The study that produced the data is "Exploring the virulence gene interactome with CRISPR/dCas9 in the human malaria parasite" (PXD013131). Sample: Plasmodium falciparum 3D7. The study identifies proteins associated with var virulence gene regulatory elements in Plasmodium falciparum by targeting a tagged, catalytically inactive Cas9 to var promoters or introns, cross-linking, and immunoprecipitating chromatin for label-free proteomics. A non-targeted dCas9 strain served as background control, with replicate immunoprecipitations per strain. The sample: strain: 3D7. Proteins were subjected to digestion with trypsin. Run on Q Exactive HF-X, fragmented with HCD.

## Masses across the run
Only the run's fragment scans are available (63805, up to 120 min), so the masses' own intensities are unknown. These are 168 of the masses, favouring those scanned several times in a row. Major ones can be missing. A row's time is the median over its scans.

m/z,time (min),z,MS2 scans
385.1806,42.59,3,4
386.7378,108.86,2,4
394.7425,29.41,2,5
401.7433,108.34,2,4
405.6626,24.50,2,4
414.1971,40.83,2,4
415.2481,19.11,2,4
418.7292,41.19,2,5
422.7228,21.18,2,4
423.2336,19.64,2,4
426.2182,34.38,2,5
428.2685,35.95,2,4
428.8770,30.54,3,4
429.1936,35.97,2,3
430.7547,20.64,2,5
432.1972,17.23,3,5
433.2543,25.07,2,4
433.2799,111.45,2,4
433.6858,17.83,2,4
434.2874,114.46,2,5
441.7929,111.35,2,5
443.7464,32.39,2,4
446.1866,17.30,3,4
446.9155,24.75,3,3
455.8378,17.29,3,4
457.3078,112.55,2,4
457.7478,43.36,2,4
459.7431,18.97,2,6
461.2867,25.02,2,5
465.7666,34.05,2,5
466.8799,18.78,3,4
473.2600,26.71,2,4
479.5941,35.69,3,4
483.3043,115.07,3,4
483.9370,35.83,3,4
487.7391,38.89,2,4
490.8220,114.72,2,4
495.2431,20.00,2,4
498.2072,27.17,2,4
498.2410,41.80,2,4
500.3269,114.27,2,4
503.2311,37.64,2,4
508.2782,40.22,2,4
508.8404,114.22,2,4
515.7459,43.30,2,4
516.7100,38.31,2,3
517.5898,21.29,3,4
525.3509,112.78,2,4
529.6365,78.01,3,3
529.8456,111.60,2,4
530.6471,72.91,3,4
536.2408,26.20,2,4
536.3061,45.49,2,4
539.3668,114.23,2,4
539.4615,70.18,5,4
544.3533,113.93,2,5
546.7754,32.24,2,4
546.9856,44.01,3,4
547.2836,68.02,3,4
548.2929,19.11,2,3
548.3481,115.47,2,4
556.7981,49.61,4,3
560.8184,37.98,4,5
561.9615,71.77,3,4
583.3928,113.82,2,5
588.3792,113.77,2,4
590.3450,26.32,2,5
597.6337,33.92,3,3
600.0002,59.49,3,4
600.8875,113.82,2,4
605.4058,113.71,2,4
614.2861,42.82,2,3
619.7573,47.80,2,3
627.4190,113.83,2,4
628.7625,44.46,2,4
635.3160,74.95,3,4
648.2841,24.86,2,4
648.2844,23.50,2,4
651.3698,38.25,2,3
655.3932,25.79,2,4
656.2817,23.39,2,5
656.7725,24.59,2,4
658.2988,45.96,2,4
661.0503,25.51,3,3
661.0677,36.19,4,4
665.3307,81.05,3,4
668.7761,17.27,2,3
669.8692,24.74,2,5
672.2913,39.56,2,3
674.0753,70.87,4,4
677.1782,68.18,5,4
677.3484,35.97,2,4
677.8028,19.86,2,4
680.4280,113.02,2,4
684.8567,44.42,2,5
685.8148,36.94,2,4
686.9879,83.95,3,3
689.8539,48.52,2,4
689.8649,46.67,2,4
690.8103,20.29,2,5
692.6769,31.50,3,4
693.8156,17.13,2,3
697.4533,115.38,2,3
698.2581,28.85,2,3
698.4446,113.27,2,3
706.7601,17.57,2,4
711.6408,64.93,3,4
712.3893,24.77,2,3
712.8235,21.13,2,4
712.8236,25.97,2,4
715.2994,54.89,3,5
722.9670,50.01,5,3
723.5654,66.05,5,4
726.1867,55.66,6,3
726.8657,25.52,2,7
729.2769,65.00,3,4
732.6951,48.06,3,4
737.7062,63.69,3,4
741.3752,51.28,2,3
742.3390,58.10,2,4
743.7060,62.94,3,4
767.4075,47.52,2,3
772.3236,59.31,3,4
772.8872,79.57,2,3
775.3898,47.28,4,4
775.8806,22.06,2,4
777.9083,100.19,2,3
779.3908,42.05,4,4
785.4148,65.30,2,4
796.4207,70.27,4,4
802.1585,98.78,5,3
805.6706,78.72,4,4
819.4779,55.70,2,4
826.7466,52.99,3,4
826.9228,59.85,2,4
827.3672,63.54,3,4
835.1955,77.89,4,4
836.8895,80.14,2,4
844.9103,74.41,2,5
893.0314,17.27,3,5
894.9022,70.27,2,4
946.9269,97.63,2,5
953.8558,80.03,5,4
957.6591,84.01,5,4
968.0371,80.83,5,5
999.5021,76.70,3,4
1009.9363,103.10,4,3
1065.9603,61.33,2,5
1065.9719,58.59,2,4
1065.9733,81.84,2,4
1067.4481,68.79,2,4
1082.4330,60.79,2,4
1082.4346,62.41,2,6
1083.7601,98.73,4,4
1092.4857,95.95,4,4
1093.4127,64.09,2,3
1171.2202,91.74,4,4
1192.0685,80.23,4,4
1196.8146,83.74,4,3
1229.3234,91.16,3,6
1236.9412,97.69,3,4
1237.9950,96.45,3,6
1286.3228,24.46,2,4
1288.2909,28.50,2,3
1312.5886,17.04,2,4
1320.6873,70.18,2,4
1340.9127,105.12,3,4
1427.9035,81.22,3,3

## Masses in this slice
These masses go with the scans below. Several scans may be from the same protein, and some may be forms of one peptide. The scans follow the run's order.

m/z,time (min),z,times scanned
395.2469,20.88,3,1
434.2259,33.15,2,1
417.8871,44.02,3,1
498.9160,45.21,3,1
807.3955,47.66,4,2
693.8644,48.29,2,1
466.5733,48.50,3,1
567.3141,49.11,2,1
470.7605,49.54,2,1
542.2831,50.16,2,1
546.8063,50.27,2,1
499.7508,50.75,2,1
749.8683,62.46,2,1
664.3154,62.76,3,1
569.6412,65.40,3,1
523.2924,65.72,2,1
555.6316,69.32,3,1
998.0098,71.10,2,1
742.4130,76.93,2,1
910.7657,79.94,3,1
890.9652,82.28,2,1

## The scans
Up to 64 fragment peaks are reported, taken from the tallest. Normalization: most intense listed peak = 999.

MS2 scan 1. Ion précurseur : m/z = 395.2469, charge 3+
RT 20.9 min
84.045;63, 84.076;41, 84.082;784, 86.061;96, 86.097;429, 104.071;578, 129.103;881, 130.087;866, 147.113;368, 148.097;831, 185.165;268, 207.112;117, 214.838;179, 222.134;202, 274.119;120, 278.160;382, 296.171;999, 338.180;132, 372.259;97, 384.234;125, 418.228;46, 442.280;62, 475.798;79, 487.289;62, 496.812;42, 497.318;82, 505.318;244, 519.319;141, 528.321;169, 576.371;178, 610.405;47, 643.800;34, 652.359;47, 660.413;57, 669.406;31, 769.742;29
Call: RQVLIRPSSK
Confidence in the match: 0.95
Protein: 40S ribosomal protein S15A, putative (PF3D7_0316800, O77395)
Marked peaks: immonium Q-NH3 = 84.045; immonium K-NH3 = 84.082; immonium L/I = 86.097; y1-H2O = 129.103; y1-NH3 = 130.087; y1 = 147.113; b3 = 384.234; y4 = 418.228; b8 2+ = 475.798; b4 = 497.318; y9-H2O 2+ = 505.318; b9 2+ = 519.319; b5 = 610.405; y6-H2O = 669.406

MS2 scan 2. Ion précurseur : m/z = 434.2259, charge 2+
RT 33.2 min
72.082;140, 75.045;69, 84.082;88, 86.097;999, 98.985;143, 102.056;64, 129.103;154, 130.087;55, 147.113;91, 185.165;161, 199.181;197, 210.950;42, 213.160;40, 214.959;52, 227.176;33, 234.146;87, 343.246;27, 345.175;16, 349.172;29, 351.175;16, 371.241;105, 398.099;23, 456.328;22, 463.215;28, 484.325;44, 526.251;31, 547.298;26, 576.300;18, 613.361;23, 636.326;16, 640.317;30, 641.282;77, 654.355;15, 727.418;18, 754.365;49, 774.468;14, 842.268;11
Call: LLDYESK
Confidence in the match: 0.98
Protein: Uncharacterized protein (PF3D7_1227700, Q8I5E1)
Marked peaks: immonium K-NH3 = 84.082; immonium L/I = 86.097; immonium E = 102.056; y1-H2O = 129.103; y1-NH3 = 130.087; y1 = 147.113; a2 = 199.181; b2 = 227.176; y2 = 234.146; y3-H2O = 345.175; y4 = 526.251; y5 = 641.282; y6 = 754.365

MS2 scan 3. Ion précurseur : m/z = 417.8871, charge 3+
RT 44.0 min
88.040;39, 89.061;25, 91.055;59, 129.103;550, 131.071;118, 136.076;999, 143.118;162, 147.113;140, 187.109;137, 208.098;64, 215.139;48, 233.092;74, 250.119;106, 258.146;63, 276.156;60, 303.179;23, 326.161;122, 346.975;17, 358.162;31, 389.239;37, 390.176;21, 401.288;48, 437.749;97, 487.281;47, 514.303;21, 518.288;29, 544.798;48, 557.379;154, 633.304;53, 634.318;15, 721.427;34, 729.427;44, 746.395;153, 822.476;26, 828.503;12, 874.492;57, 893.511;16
Call: YDVKLDEIEK
Confidence in the match: 0.99
Protein: 40S ribosomal protein S15A, putative (PF3D7_0316800, O77395)
Marked peaks: immonium D = 88.040; y1-H2O = 129.103; immonium Y = 136.076; y1 = 147.113; y2-H2O = 258.146; y2 = 276.156; internal-LDE = 358.162; y3 = 389.239; y7 2+ = 437.749; y8 2+ = 487.281; y4 = 518.288; y9 2+ = 544.798; y5 = 633.304; y6 = 746.395; y7 = 874.492

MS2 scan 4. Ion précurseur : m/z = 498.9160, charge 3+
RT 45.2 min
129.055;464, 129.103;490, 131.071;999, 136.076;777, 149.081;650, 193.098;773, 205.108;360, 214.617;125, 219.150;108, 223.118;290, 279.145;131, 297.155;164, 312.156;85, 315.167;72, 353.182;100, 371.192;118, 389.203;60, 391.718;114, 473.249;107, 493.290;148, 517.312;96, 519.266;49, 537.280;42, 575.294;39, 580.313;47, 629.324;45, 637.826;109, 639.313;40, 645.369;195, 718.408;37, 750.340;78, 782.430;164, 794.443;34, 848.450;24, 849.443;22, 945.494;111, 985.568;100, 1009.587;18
Call: GYDTIYHQLQTR
Confidence in the match: 0.99
Protein: Transcription elongation factor s-II, putative (PF3D7_0714500, Q8IBV2)
Marked peaks: immonium Y = 136.076; a2 = 193.098; y6 2+ = 391.718; y7 2+ = 473.249; y4 = 517.312; y9 2+ = 580.313; y10-NH3 2+ = 629.324; y10 2+ = 637.826; y5 = 645.369; y6 = 782.430; y7 = 945.494

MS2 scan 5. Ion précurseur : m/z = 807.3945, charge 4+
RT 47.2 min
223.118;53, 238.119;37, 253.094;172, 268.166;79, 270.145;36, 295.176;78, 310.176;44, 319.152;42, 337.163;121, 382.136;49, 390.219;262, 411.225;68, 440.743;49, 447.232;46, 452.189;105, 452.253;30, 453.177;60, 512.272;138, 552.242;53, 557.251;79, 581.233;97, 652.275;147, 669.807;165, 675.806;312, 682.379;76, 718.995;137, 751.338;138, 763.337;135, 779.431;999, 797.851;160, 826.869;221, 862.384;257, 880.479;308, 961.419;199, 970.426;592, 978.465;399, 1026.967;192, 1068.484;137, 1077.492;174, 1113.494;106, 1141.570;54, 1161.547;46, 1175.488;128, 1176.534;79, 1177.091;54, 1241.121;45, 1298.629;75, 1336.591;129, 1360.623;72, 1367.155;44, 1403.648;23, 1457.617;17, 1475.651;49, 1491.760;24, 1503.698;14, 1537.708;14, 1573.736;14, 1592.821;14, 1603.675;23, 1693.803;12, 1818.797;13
Call: unknown

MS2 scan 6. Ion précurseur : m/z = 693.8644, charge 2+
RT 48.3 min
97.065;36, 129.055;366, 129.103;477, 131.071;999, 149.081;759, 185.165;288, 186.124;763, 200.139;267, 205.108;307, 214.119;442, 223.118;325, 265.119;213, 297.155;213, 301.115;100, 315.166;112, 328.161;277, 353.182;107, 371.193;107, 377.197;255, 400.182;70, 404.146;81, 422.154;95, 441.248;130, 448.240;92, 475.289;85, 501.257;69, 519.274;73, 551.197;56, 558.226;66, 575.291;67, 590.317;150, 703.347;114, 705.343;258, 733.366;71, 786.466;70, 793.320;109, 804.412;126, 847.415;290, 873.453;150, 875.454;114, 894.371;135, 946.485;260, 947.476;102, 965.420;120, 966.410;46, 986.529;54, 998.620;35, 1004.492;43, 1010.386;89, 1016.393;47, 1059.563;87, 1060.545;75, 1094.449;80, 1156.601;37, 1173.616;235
Call: NVNLVNEEALSGK
Confidence in the match: 0.99
Protein: Replication protein A1, large subunit (PF3D7_0409600, Q9U0J0)
Marked peaks: y1-H2O = 129.103; a2 = 186.124; b2 = 214.119; b3 = 328.161; b4 = 441.248; y5 = 475.289; y7 = 733.366; y8 = 847.415; y9 = 946.485; y10 = 1059.563; y11 = 1173.616

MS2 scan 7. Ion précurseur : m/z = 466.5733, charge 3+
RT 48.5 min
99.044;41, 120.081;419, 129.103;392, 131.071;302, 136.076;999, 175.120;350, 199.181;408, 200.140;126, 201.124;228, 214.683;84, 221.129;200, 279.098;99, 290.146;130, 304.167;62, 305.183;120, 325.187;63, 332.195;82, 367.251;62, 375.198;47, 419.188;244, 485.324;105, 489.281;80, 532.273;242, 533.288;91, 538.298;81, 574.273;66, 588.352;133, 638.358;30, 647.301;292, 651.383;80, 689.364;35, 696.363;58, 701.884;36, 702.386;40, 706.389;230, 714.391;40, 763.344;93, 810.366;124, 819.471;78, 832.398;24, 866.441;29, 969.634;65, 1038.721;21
Call: GKGVFVYDIEDR
Confidence in the match: 0.98
Protein: Ornithine aminotransferase (OAT, Q6LFH8)
Marked peaks: immonium F = 120.081; immonium Y = 136.076; y1 = 175.120; internal-YD = 279.098; y2 = 290.146; internal-GVF = 304.167; b4-NH3 = 325.187; y3 = 419.188; b5 = 489.281; y4 = 532.273; b6 = 588.352; y5 = 647.301; y6 = 810.366; b8 = 866.441

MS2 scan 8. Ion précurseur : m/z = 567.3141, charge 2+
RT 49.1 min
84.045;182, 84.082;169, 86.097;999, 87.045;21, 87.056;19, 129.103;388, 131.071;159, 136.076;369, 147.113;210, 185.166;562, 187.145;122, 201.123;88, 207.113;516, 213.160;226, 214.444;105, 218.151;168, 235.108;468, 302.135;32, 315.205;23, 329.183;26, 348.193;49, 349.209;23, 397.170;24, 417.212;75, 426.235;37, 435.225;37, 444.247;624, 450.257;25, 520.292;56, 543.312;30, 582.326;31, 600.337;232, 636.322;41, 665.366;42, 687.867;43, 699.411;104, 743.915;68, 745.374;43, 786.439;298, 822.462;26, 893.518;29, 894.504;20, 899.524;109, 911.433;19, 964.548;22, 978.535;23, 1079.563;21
Call: AYISVGVPEAK
Confidence in the match: 0.99
Protein: phosphatidate phosphatase (PF3D7_0303200, O77317)
Marked peaks: immonium E-H2O = 84.045; immonium K-NH3 = 84.082; immonium L/I = 86.097; y1-H2O = 129.103; immonium Y = 136.076; y1 = 147.113; y2-NH3 = 201.123; a2 = 207.113; y2 = 218.151; b2 = 235.108; y3-H2O = 329.183; b3 = 348.193; b4-H2O = 417.212; y4-H2O = 426.235; b4 = 435.225; y4 = 444.247; y5 = 543.312; y6-H2O = 582.326; y6 = 600.337; y7 = 699.411; y8 = 786.439; y9 = 899.524

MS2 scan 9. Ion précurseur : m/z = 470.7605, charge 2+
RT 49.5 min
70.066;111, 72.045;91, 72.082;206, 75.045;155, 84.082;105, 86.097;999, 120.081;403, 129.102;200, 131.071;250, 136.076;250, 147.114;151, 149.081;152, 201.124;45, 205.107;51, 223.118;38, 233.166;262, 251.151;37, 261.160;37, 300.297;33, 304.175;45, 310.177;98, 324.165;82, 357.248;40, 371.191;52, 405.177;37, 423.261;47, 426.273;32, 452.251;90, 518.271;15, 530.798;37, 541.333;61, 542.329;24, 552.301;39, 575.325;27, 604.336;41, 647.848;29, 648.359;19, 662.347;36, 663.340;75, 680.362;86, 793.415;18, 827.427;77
Call: LFQELYK
Confidence in the match: 0.99
Protein: ATP-dependent RNA helicase DDX60, putative (PF3D7_0903400, Q8I3B4)
Marked peaks: immonium K-NH3 = 84.082; immonium L/I = 86.097; immonium F = 120.081; y1-H2O = 129.102; immonium Y = 136.076; y1 = 147.114; a2 = 233.166; b2 = 261.160; y2 = 310.177; internal-QEL = 371.191; internal-FQE = 405.177; y3 = 423.261; y4 = 552.301; y5-H2O = 662.347; y5-NH3 = 663.340; y5 = 680.362; y6 = 827.427

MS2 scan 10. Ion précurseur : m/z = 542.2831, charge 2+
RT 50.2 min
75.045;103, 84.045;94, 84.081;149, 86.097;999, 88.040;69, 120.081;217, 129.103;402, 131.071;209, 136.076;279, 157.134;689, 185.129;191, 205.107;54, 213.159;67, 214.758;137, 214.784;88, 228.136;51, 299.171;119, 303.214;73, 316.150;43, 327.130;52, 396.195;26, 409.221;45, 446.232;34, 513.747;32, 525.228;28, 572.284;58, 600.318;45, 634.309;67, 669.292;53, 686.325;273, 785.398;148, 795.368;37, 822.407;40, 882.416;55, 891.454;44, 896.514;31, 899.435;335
Call: AINVNYFSR
Confidence in the match: 0.99
Protein: ATP-dependent RNA helicase DDX60, putative (PF3D7_0903400, Q8I3B4)
Marked peaks: immonium L/I = 86.097; immonium F = 120.081; immonium Y = 136.076; a2 = 157.134; b2 = 185.129; internal-IN = 228.136; b3 = 299.171; y3 = 409.221; y4 = 572.284; y5-NH3 = 669.292; y5 = 686.325; y6 = 785.398; b7 = 822.407; y7-NH3 = 882.416; y7 = 899.435

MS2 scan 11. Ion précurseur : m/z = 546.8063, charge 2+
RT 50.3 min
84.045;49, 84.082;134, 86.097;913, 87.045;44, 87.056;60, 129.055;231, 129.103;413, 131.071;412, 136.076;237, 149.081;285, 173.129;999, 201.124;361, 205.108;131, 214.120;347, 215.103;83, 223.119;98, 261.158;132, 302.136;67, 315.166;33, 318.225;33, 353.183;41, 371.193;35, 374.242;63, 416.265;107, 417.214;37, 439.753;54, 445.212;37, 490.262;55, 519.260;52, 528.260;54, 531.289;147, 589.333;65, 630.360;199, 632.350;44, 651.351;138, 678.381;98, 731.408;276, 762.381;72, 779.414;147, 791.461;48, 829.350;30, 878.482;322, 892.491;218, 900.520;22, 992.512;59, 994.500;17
Call: SIIQNYLNK
Confidence in the match: 0.85
Also possible: something else (prob. 0.15)
Protein: SNF2 helicase, putative (PF3D7_0624600, C6KT82)
Marked peaks: immonium Q-NH3 = 84.045; immonium K-NH3 = 84.082; immonium L/I = 86.097; immonium N = 87.056; y1-H2O = 129.103; immonium Y = 136.076; a2 = 173.129; b2 = 201.124; y2 = 261.158; y3 = 374.242; internal-IQNY = 519.260; y5 = 651.351; y6-NH3 = 762.381; y6 = 779.414; y7 = 892.491

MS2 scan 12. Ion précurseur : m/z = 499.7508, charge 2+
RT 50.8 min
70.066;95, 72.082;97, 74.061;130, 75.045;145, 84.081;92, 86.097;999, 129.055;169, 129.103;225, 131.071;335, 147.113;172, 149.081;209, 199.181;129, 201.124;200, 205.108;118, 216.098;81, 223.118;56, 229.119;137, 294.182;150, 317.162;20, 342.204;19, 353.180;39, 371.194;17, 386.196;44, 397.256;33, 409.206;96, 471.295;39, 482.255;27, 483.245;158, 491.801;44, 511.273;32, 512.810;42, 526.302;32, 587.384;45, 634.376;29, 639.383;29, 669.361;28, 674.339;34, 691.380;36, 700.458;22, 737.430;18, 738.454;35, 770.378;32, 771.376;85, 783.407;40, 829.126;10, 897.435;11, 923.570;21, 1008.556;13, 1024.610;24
Call: TNNFIDFK
Confidence in the match: 0.99
Protein: Uncharacterized protein (PF3D7_1348600, A0A5K1K8Z2)
Marked peaks: a1 = 74.061; immonium K-NH3 = 84.081; immonium L/I = 86.097; y1-H2O = 129.103; y1 = 147.113; b2 = 216.098; y2 = 294.182; y3 = 409.206; y5 = 669.361; y6 = 783.407; y7 = 897.435
Probable second peptide in the scan: LDLETGKVLEHLK, 3+, precursor 498.96. Ions: b2 = 229.119; b3 = 342.204; y3 = 397.256; y4 = 526.302; y5 = 639.383; y6 = 738.454; y8 = 923.570; y9 = 1024.610

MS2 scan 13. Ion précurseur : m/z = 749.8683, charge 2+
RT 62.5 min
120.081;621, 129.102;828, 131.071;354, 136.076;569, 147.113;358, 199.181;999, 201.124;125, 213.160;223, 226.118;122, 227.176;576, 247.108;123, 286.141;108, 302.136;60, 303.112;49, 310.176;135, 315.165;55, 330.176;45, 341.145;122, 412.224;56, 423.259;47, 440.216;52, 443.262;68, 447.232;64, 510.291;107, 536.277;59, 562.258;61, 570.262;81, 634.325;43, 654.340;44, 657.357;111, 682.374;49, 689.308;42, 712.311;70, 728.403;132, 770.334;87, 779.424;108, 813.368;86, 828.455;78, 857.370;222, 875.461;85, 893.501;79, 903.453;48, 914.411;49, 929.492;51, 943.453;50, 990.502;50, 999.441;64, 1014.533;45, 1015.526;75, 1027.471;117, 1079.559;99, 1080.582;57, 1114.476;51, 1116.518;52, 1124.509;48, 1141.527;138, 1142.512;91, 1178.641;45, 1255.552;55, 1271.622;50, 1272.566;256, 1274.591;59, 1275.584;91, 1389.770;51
Call: IIMNGLSAEEYMK
Confidence in the match: 0.98
Protein: Replication protein A1, large subunit (PF3D7_0409600, Q9U0J0)
Marked peaks: y1-H2O = 129.102; immonium Y = 136.076; y1 = 147.113; a2 = 199.181; internal-LS = 201.124; b2 = 227.176; internal-MNG = 303.112; y10-H2O 2+ = 562.258; y4 = 570.262; y6 = 770.334; y7 = 857.370; b9 = 929.492; y9 = 1027.471; y10-NH3 = 1124.509; y10 = 1141.527; y11-NH3 = 1255.552; y11 = 1272.566

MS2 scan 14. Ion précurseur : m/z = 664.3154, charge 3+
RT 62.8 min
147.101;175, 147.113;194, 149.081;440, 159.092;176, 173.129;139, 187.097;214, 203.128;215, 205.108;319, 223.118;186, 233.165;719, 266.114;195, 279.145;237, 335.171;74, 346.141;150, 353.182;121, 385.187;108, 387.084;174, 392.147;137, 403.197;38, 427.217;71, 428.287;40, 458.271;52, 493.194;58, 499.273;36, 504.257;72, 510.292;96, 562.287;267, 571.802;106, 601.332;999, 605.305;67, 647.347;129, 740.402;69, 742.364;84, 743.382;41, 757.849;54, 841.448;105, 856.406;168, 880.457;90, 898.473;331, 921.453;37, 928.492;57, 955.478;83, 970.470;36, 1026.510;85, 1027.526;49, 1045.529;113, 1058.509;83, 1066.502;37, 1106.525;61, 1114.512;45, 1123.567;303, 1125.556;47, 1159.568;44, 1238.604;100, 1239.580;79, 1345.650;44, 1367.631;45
Call: FLDTFEDPAVNHTNWGK
Confidence in the match: 0.99
Protein: DNA helicase (PF3D7_0705400, Q8IC16)
Marked peaks: y1 = 147.113; immonium W = 159.092; y3-NH3 2+ = 187.097; a2 = 233.165; internal-FED = 392.147; internal-DTFE = 493.194; y4 = 504.257; y10 2+ = 562.287; y5 = 605.305; y6 = 742.364; y13 2+ = 757.849; y7 = 856.406; y8 = 955.478; y9 = 1026.510; y10 = 1123.567; y11 = 1238.604; y12 = 1367.631

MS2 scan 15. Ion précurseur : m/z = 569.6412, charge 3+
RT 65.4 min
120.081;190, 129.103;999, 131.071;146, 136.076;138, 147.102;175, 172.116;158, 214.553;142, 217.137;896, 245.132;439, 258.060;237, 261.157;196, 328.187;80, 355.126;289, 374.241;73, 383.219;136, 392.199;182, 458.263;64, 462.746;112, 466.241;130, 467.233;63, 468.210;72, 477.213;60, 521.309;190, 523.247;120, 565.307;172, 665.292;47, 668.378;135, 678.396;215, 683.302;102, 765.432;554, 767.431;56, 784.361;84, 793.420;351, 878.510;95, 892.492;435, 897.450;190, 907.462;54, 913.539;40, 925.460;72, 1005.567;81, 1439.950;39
Call: QENLSEKLPFFLNK
Confidence in the match: 0.90
Protein: Uncharacterized protein (PF3D7_1348600, A0A5K1K8Z2)
Marked peaks: immonium F = 120.081; y1-H2O = 129.103; y2 = 261.157; b3-NH3 = 355.126; y3 = 374.241; y6 2+ = 383.219; internal-PFF = 392.199; internal-LSEK = 458.263; b8-H2O 2+ = 462.746; b4-NH3 = 468.210; y4 = 521.309; y5 = 668.378; b6-H2O = 683.302; y6 = 765.432; y7 = 878.510; b8-NH3 = 925.460
Probable second peptide in the scan: MLVDLVYQR, 2+, precursor 568.81. Ions: b2 = 245.132; y3 = 466.241; y4 = 565.307; y5 = 678.396; y6 = 793.420; y7 = 892.492

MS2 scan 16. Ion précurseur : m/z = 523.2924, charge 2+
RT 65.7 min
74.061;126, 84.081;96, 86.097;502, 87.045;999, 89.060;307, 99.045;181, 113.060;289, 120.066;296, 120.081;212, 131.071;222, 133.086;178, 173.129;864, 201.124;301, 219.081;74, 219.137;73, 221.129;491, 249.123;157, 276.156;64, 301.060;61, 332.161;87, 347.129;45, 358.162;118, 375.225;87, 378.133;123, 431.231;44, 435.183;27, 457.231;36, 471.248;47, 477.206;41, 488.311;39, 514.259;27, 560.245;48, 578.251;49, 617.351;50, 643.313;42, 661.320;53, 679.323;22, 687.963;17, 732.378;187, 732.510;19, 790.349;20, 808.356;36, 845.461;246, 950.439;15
Call: SLIDEIVEK
Confidence in the match: 0.99
Protein: RNA-binding protein, putative (PF3D7_0605100, C6KSP9)
Marked peaks: immonium K-NH3 = 84.081; immonium L/I = 86.097; a2 = 173.129; b2 = 201.124; y2 = 276.156; internal-IDE = 358.162; y3 = 375.225; internal-DEIV = 457.231; internal-LIDE = 471.248; y4 = 488.311; y5 = 617.351; y6 = 732.378; y7 = 845.461

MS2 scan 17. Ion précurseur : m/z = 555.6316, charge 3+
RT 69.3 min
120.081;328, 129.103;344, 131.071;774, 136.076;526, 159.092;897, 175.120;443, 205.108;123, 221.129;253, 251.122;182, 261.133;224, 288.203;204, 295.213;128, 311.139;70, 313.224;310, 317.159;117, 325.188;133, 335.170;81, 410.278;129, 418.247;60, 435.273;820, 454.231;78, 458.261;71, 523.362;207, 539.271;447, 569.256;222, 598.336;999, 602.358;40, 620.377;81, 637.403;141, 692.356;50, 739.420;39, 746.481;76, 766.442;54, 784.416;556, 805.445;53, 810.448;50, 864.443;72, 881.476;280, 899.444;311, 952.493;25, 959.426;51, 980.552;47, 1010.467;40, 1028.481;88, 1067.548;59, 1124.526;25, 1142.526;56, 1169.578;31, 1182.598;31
Call: KLAPLNEDWYFIR
Confidence in the match: 0.99
Protein: 40S ribosomal protein S19 (PF3D7_0422400, Q8IFP2)
Marked peaks: immonium F = 120.081; immonium Y = 136.076; immonium W = 159.092; y1 = 175.120; y2 = 288.203; b3-H2O = 295.213; internal-YF = 311.139; b3 = 313.224; internal-PLN = 325.188; b4 = 410.278; y3-NH3 = 418.247; y3 = 435.273; internal-PLNE = 454.231; b5 = 523.362; internal-PLNED = 569.256; y4 = 598.336; b6-NH3 = 620.377; b6 = 637.403; b7 = 766.442; y5 = 784.416; b8-NH3 = 864.443; b8 = 881.476; y6 = 899.444; y7-H2O = 1010.467; y7 = 1028.481; b9 = 1067.548; y8-H2O = 1124.526; y8 = 1142.526

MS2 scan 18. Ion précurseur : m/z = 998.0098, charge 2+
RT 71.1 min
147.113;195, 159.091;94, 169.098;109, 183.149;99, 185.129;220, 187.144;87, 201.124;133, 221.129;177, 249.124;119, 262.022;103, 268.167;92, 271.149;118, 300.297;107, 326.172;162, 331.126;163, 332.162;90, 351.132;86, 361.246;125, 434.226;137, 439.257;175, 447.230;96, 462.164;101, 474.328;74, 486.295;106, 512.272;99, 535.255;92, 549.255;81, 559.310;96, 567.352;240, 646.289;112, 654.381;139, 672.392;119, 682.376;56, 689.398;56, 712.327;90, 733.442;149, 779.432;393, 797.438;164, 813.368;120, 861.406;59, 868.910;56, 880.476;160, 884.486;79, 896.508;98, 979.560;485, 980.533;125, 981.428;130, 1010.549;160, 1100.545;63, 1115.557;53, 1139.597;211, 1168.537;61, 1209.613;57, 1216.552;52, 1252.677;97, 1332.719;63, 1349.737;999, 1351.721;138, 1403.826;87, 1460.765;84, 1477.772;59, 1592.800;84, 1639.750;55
Call: IAMSDQPIENYSTALTIK
Confidence in the match: 0.99
Protein: Pre-mRNA-splicing factor CWC2, putative (PF3D7_0515000, Q8I3V8)
Marked peaks: y1 = 147.113; b2 = 185.129; internal-SDQ = 331.126; y3 = 361.246; internal-MSDQ = 462.164; y4 = 474.328; b6 = 646.289; y7 = 733.442; y8 = 896.508; y9 = 1010.549; y10 = 1139.597; y11 = 1252.677; y12-NH3 = 1332.719; y12 = 1349.737; y13-NH3 = 1460.765; y13 = 1477.772; y14 = 1592.800

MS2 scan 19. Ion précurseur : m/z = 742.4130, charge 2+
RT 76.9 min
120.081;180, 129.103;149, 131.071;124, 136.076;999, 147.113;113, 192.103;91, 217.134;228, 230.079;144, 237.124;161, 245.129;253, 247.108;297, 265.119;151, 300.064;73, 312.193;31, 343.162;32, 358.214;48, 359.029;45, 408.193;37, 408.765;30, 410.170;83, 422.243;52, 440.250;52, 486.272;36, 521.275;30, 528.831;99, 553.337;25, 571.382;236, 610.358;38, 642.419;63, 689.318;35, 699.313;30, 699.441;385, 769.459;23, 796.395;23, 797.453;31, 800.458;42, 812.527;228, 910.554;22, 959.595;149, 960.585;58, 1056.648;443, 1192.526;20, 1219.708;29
Call: YTYPFIGAPTIIK
Confidence in the match: 0.99
Protein: Ubiquitin-like protein, putative (PF3D7_0922100, Q8I2T2)
Marked peaks: immonium F = 120.081; y1-H2O = 129.103; immonium Y = 136.076; y1 = 147.113; internal-PF-CO = 217.134; a2 = 237.124; internal-PF = 245.129; b2-H2O = 247.108; b2 = 265.119; internal-PTI = 312.193; internal-PFI = 358.214; internal-YPF = 408.193; b3-H2O = 410.170; internal-PFIGA = 486.272; internal-YPFI = 521.275; y10 2+ = 528.831; y5 = 571.382; y11 2+ = 610.358; y6 = 642.419; y7 = 699.441; y8 = 812.527; y9 = 959.595; y10 = 1056.648; y11 = 1219.708

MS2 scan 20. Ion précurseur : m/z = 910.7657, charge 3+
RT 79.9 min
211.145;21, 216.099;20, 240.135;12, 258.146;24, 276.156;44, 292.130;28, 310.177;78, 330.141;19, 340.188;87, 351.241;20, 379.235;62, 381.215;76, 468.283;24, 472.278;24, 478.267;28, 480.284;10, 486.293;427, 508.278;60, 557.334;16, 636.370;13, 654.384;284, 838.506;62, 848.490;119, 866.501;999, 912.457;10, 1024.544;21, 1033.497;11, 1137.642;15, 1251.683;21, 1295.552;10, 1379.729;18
Call: YQIEMPEFDKVVESYHFDPEVK as its M+1 isotope
Confidence in the match: 0.40
Also possible: KEEDYVSTIFEKYDNIAM(ox)VYEK (prob. 0.10); something else (prob. 0.50)
Protein: Uncharacterized protein (PF3D7_1105800, Q8IIU5), if the peptide is right
Marked peaks (best match): b2 = 292.130; y4 = 472.278

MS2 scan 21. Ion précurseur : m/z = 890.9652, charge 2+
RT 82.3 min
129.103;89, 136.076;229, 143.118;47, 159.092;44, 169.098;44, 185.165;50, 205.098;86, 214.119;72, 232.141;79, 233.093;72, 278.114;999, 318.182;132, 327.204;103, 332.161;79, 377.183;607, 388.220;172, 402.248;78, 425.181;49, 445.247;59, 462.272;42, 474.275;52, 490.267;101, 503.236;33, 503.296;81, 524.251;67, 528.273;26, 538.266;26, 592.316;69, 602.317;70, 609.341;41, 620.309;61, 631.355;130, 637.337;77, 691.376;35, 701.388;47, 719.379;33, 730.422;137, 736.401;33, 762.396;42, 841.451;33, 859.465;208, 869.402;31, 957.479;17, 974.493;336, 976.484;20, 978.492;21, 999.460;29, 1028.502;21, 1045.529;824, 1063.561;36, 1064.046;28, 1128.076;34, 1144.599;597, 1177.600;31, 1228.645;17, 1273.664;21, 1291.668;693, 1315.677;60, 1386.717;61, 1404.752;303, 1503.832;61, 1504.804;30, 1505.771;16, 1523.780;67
Call: YNVLFVADEVQTGLGR
Confidence in the match: 0.99
Protein: Ornithine aminotransferase (OAT, Q6LFH8)
Marked peaks: immonium Y = 136.076; internal-NV = 214.119; y2 = 232.141; b2 = 278.114; internal-NVL = 327.204; b3 = 377.183; y4 = 402.248; a4 = 462.272; internal-NVLF = 474.275; b4 = 490.267; y5 = 503.296; a5 = 609.341; b5-NH3 = 620.309; y6 = 631.355; b5 = 637.337; b6-NH3 = 719.379; y7 = 730.422; b6 = 736.401; y8-H2O = 841.451; y8 = 859.465; y9 = 974.493; y10-NH3 = 1028.502; y10 = 1045.529; y11 = 1144.599; y12-H2O = 1273.664; y12 = 1291.668; y13 = 1404.752; y14 = 1503.832
Probable second peptide in the scan: FGIVEGLMTTVHASTANQLVVDGPSK, 3+, precursor 891.13. Ions: b2 = 205.098; b3 = 318.182; y4 = 388.220; y6 = 602.317; y7 = 701.388; y14 = 1386.717; y15 = 1523.780

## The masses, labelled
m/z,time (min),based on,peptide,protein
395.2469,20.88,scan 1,RQVLIRPSSK,"40S ribosomal protein S15A, putative (O77395)"
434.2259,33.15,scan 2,LLDYESK,Uncharacterized protein (Q8I5E1)
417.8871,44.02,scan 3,YDVKLDEIEK,"40S ribosomal protein S15A, putative (O77395)"
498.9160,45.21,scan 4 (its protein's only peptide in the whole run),GYDTIYHQLQTR,"Transcription elongation factor s-II, putative (Q8IBV2) (rests on one peptide)"
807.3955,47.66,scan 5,no label,-
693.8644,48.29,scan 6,NVNLVNEEALSGK,"Replication protein A1, large subunit (Q9U0J0)"
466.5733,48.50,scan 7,GKGVFVYDIEDR,OAT
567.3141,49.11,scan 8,AYISVGVPEAK,phosphatidate phosphatase (O77317)
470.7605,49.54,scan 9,LFQELYK,"ATP-dependent RNA helicase DDX60, putative (Q8I3B4)"
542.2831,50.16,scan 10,AINVNYFSR,"ATP-dependent RNA helicase DDX60, putative (Q8I3B4)"
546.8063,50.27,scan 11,SIIQNYLNK,"SNF2 helicase, putative (C6KT82)"
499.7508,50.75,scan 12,TNNFIDFK,Uncharacterized protein (A0A5K1K8Z2)
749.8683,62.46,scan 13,IIMNGLSAEEYMK,"Replication protein A1, large subunit (Q9U0J0)"
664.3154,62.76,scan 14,FLDTFEDPAVNHTNWGK,DNA helicase (Q8IC16)
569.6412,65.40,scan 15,QENLSEKLPFFLNK,Uncharacterized protein (A0A5K1K8Z2)
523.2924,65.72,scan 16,SLIDEIVEK,"RNA-binding protein, putative (C6KSP9)"
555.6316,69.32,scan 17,KLAPLNEDWYFIR,40S ribosomal protein S19 (Q8IFP2)
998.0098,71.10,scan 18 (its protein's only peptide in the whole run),IAMSDQPIENYSTALTIK,"Pre-mRNA-splicing factor CWC2, putative (Q8I3V8) (rests on one peptide)"
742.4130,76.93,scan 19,YTYPFIGAPTIIK,"Ubiquitin-like protein, putative (Q8I2T2)"
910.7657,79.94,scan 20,YQIEMPEFDKVVESYHFDPEVK as its M+1 isotope (only a guess),"Uncharacterized protein (Q8IIU5), if the peptide is right"
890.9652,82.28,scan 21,YNVLFVADEVQTGLGR,OAT

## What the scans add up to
- Scans 1 and 3: 2 peptides of 40S ribosomal protein S15A, putative (PF3D7_0316800, O77395). These scans cover residues 23-32 and 79-88 of its 130 residues.
- Scans 6 and 13: 2 peptides of Replication protein A1, large subunit (PF3D7_0409600, Q9U0J0). These scans cover residues 951-963 and 1053-1065 of its 1145 residues.
- Scans 7 and 21: 2 peptides of Ornithine aminotransferase (OAT, Q6LFH8). These scans cover residues 35-46 and 226-241 of its 414 residues.
- Scans 9 and 10: 2 peptides of ATP-dependent RNA helicase DDX60, putative (PF3D7_0903400, Q8I3B4). These scans cover residues 1633-1639 and 1998-2006 of its 2536 residues.
- Scans 12 and 15: 2 peptides of Uncharacterized protein (PF3D7_1348600, A0A5K1K8Z2). These scans cover residues 39-52 and 256-263 of its 371 residues.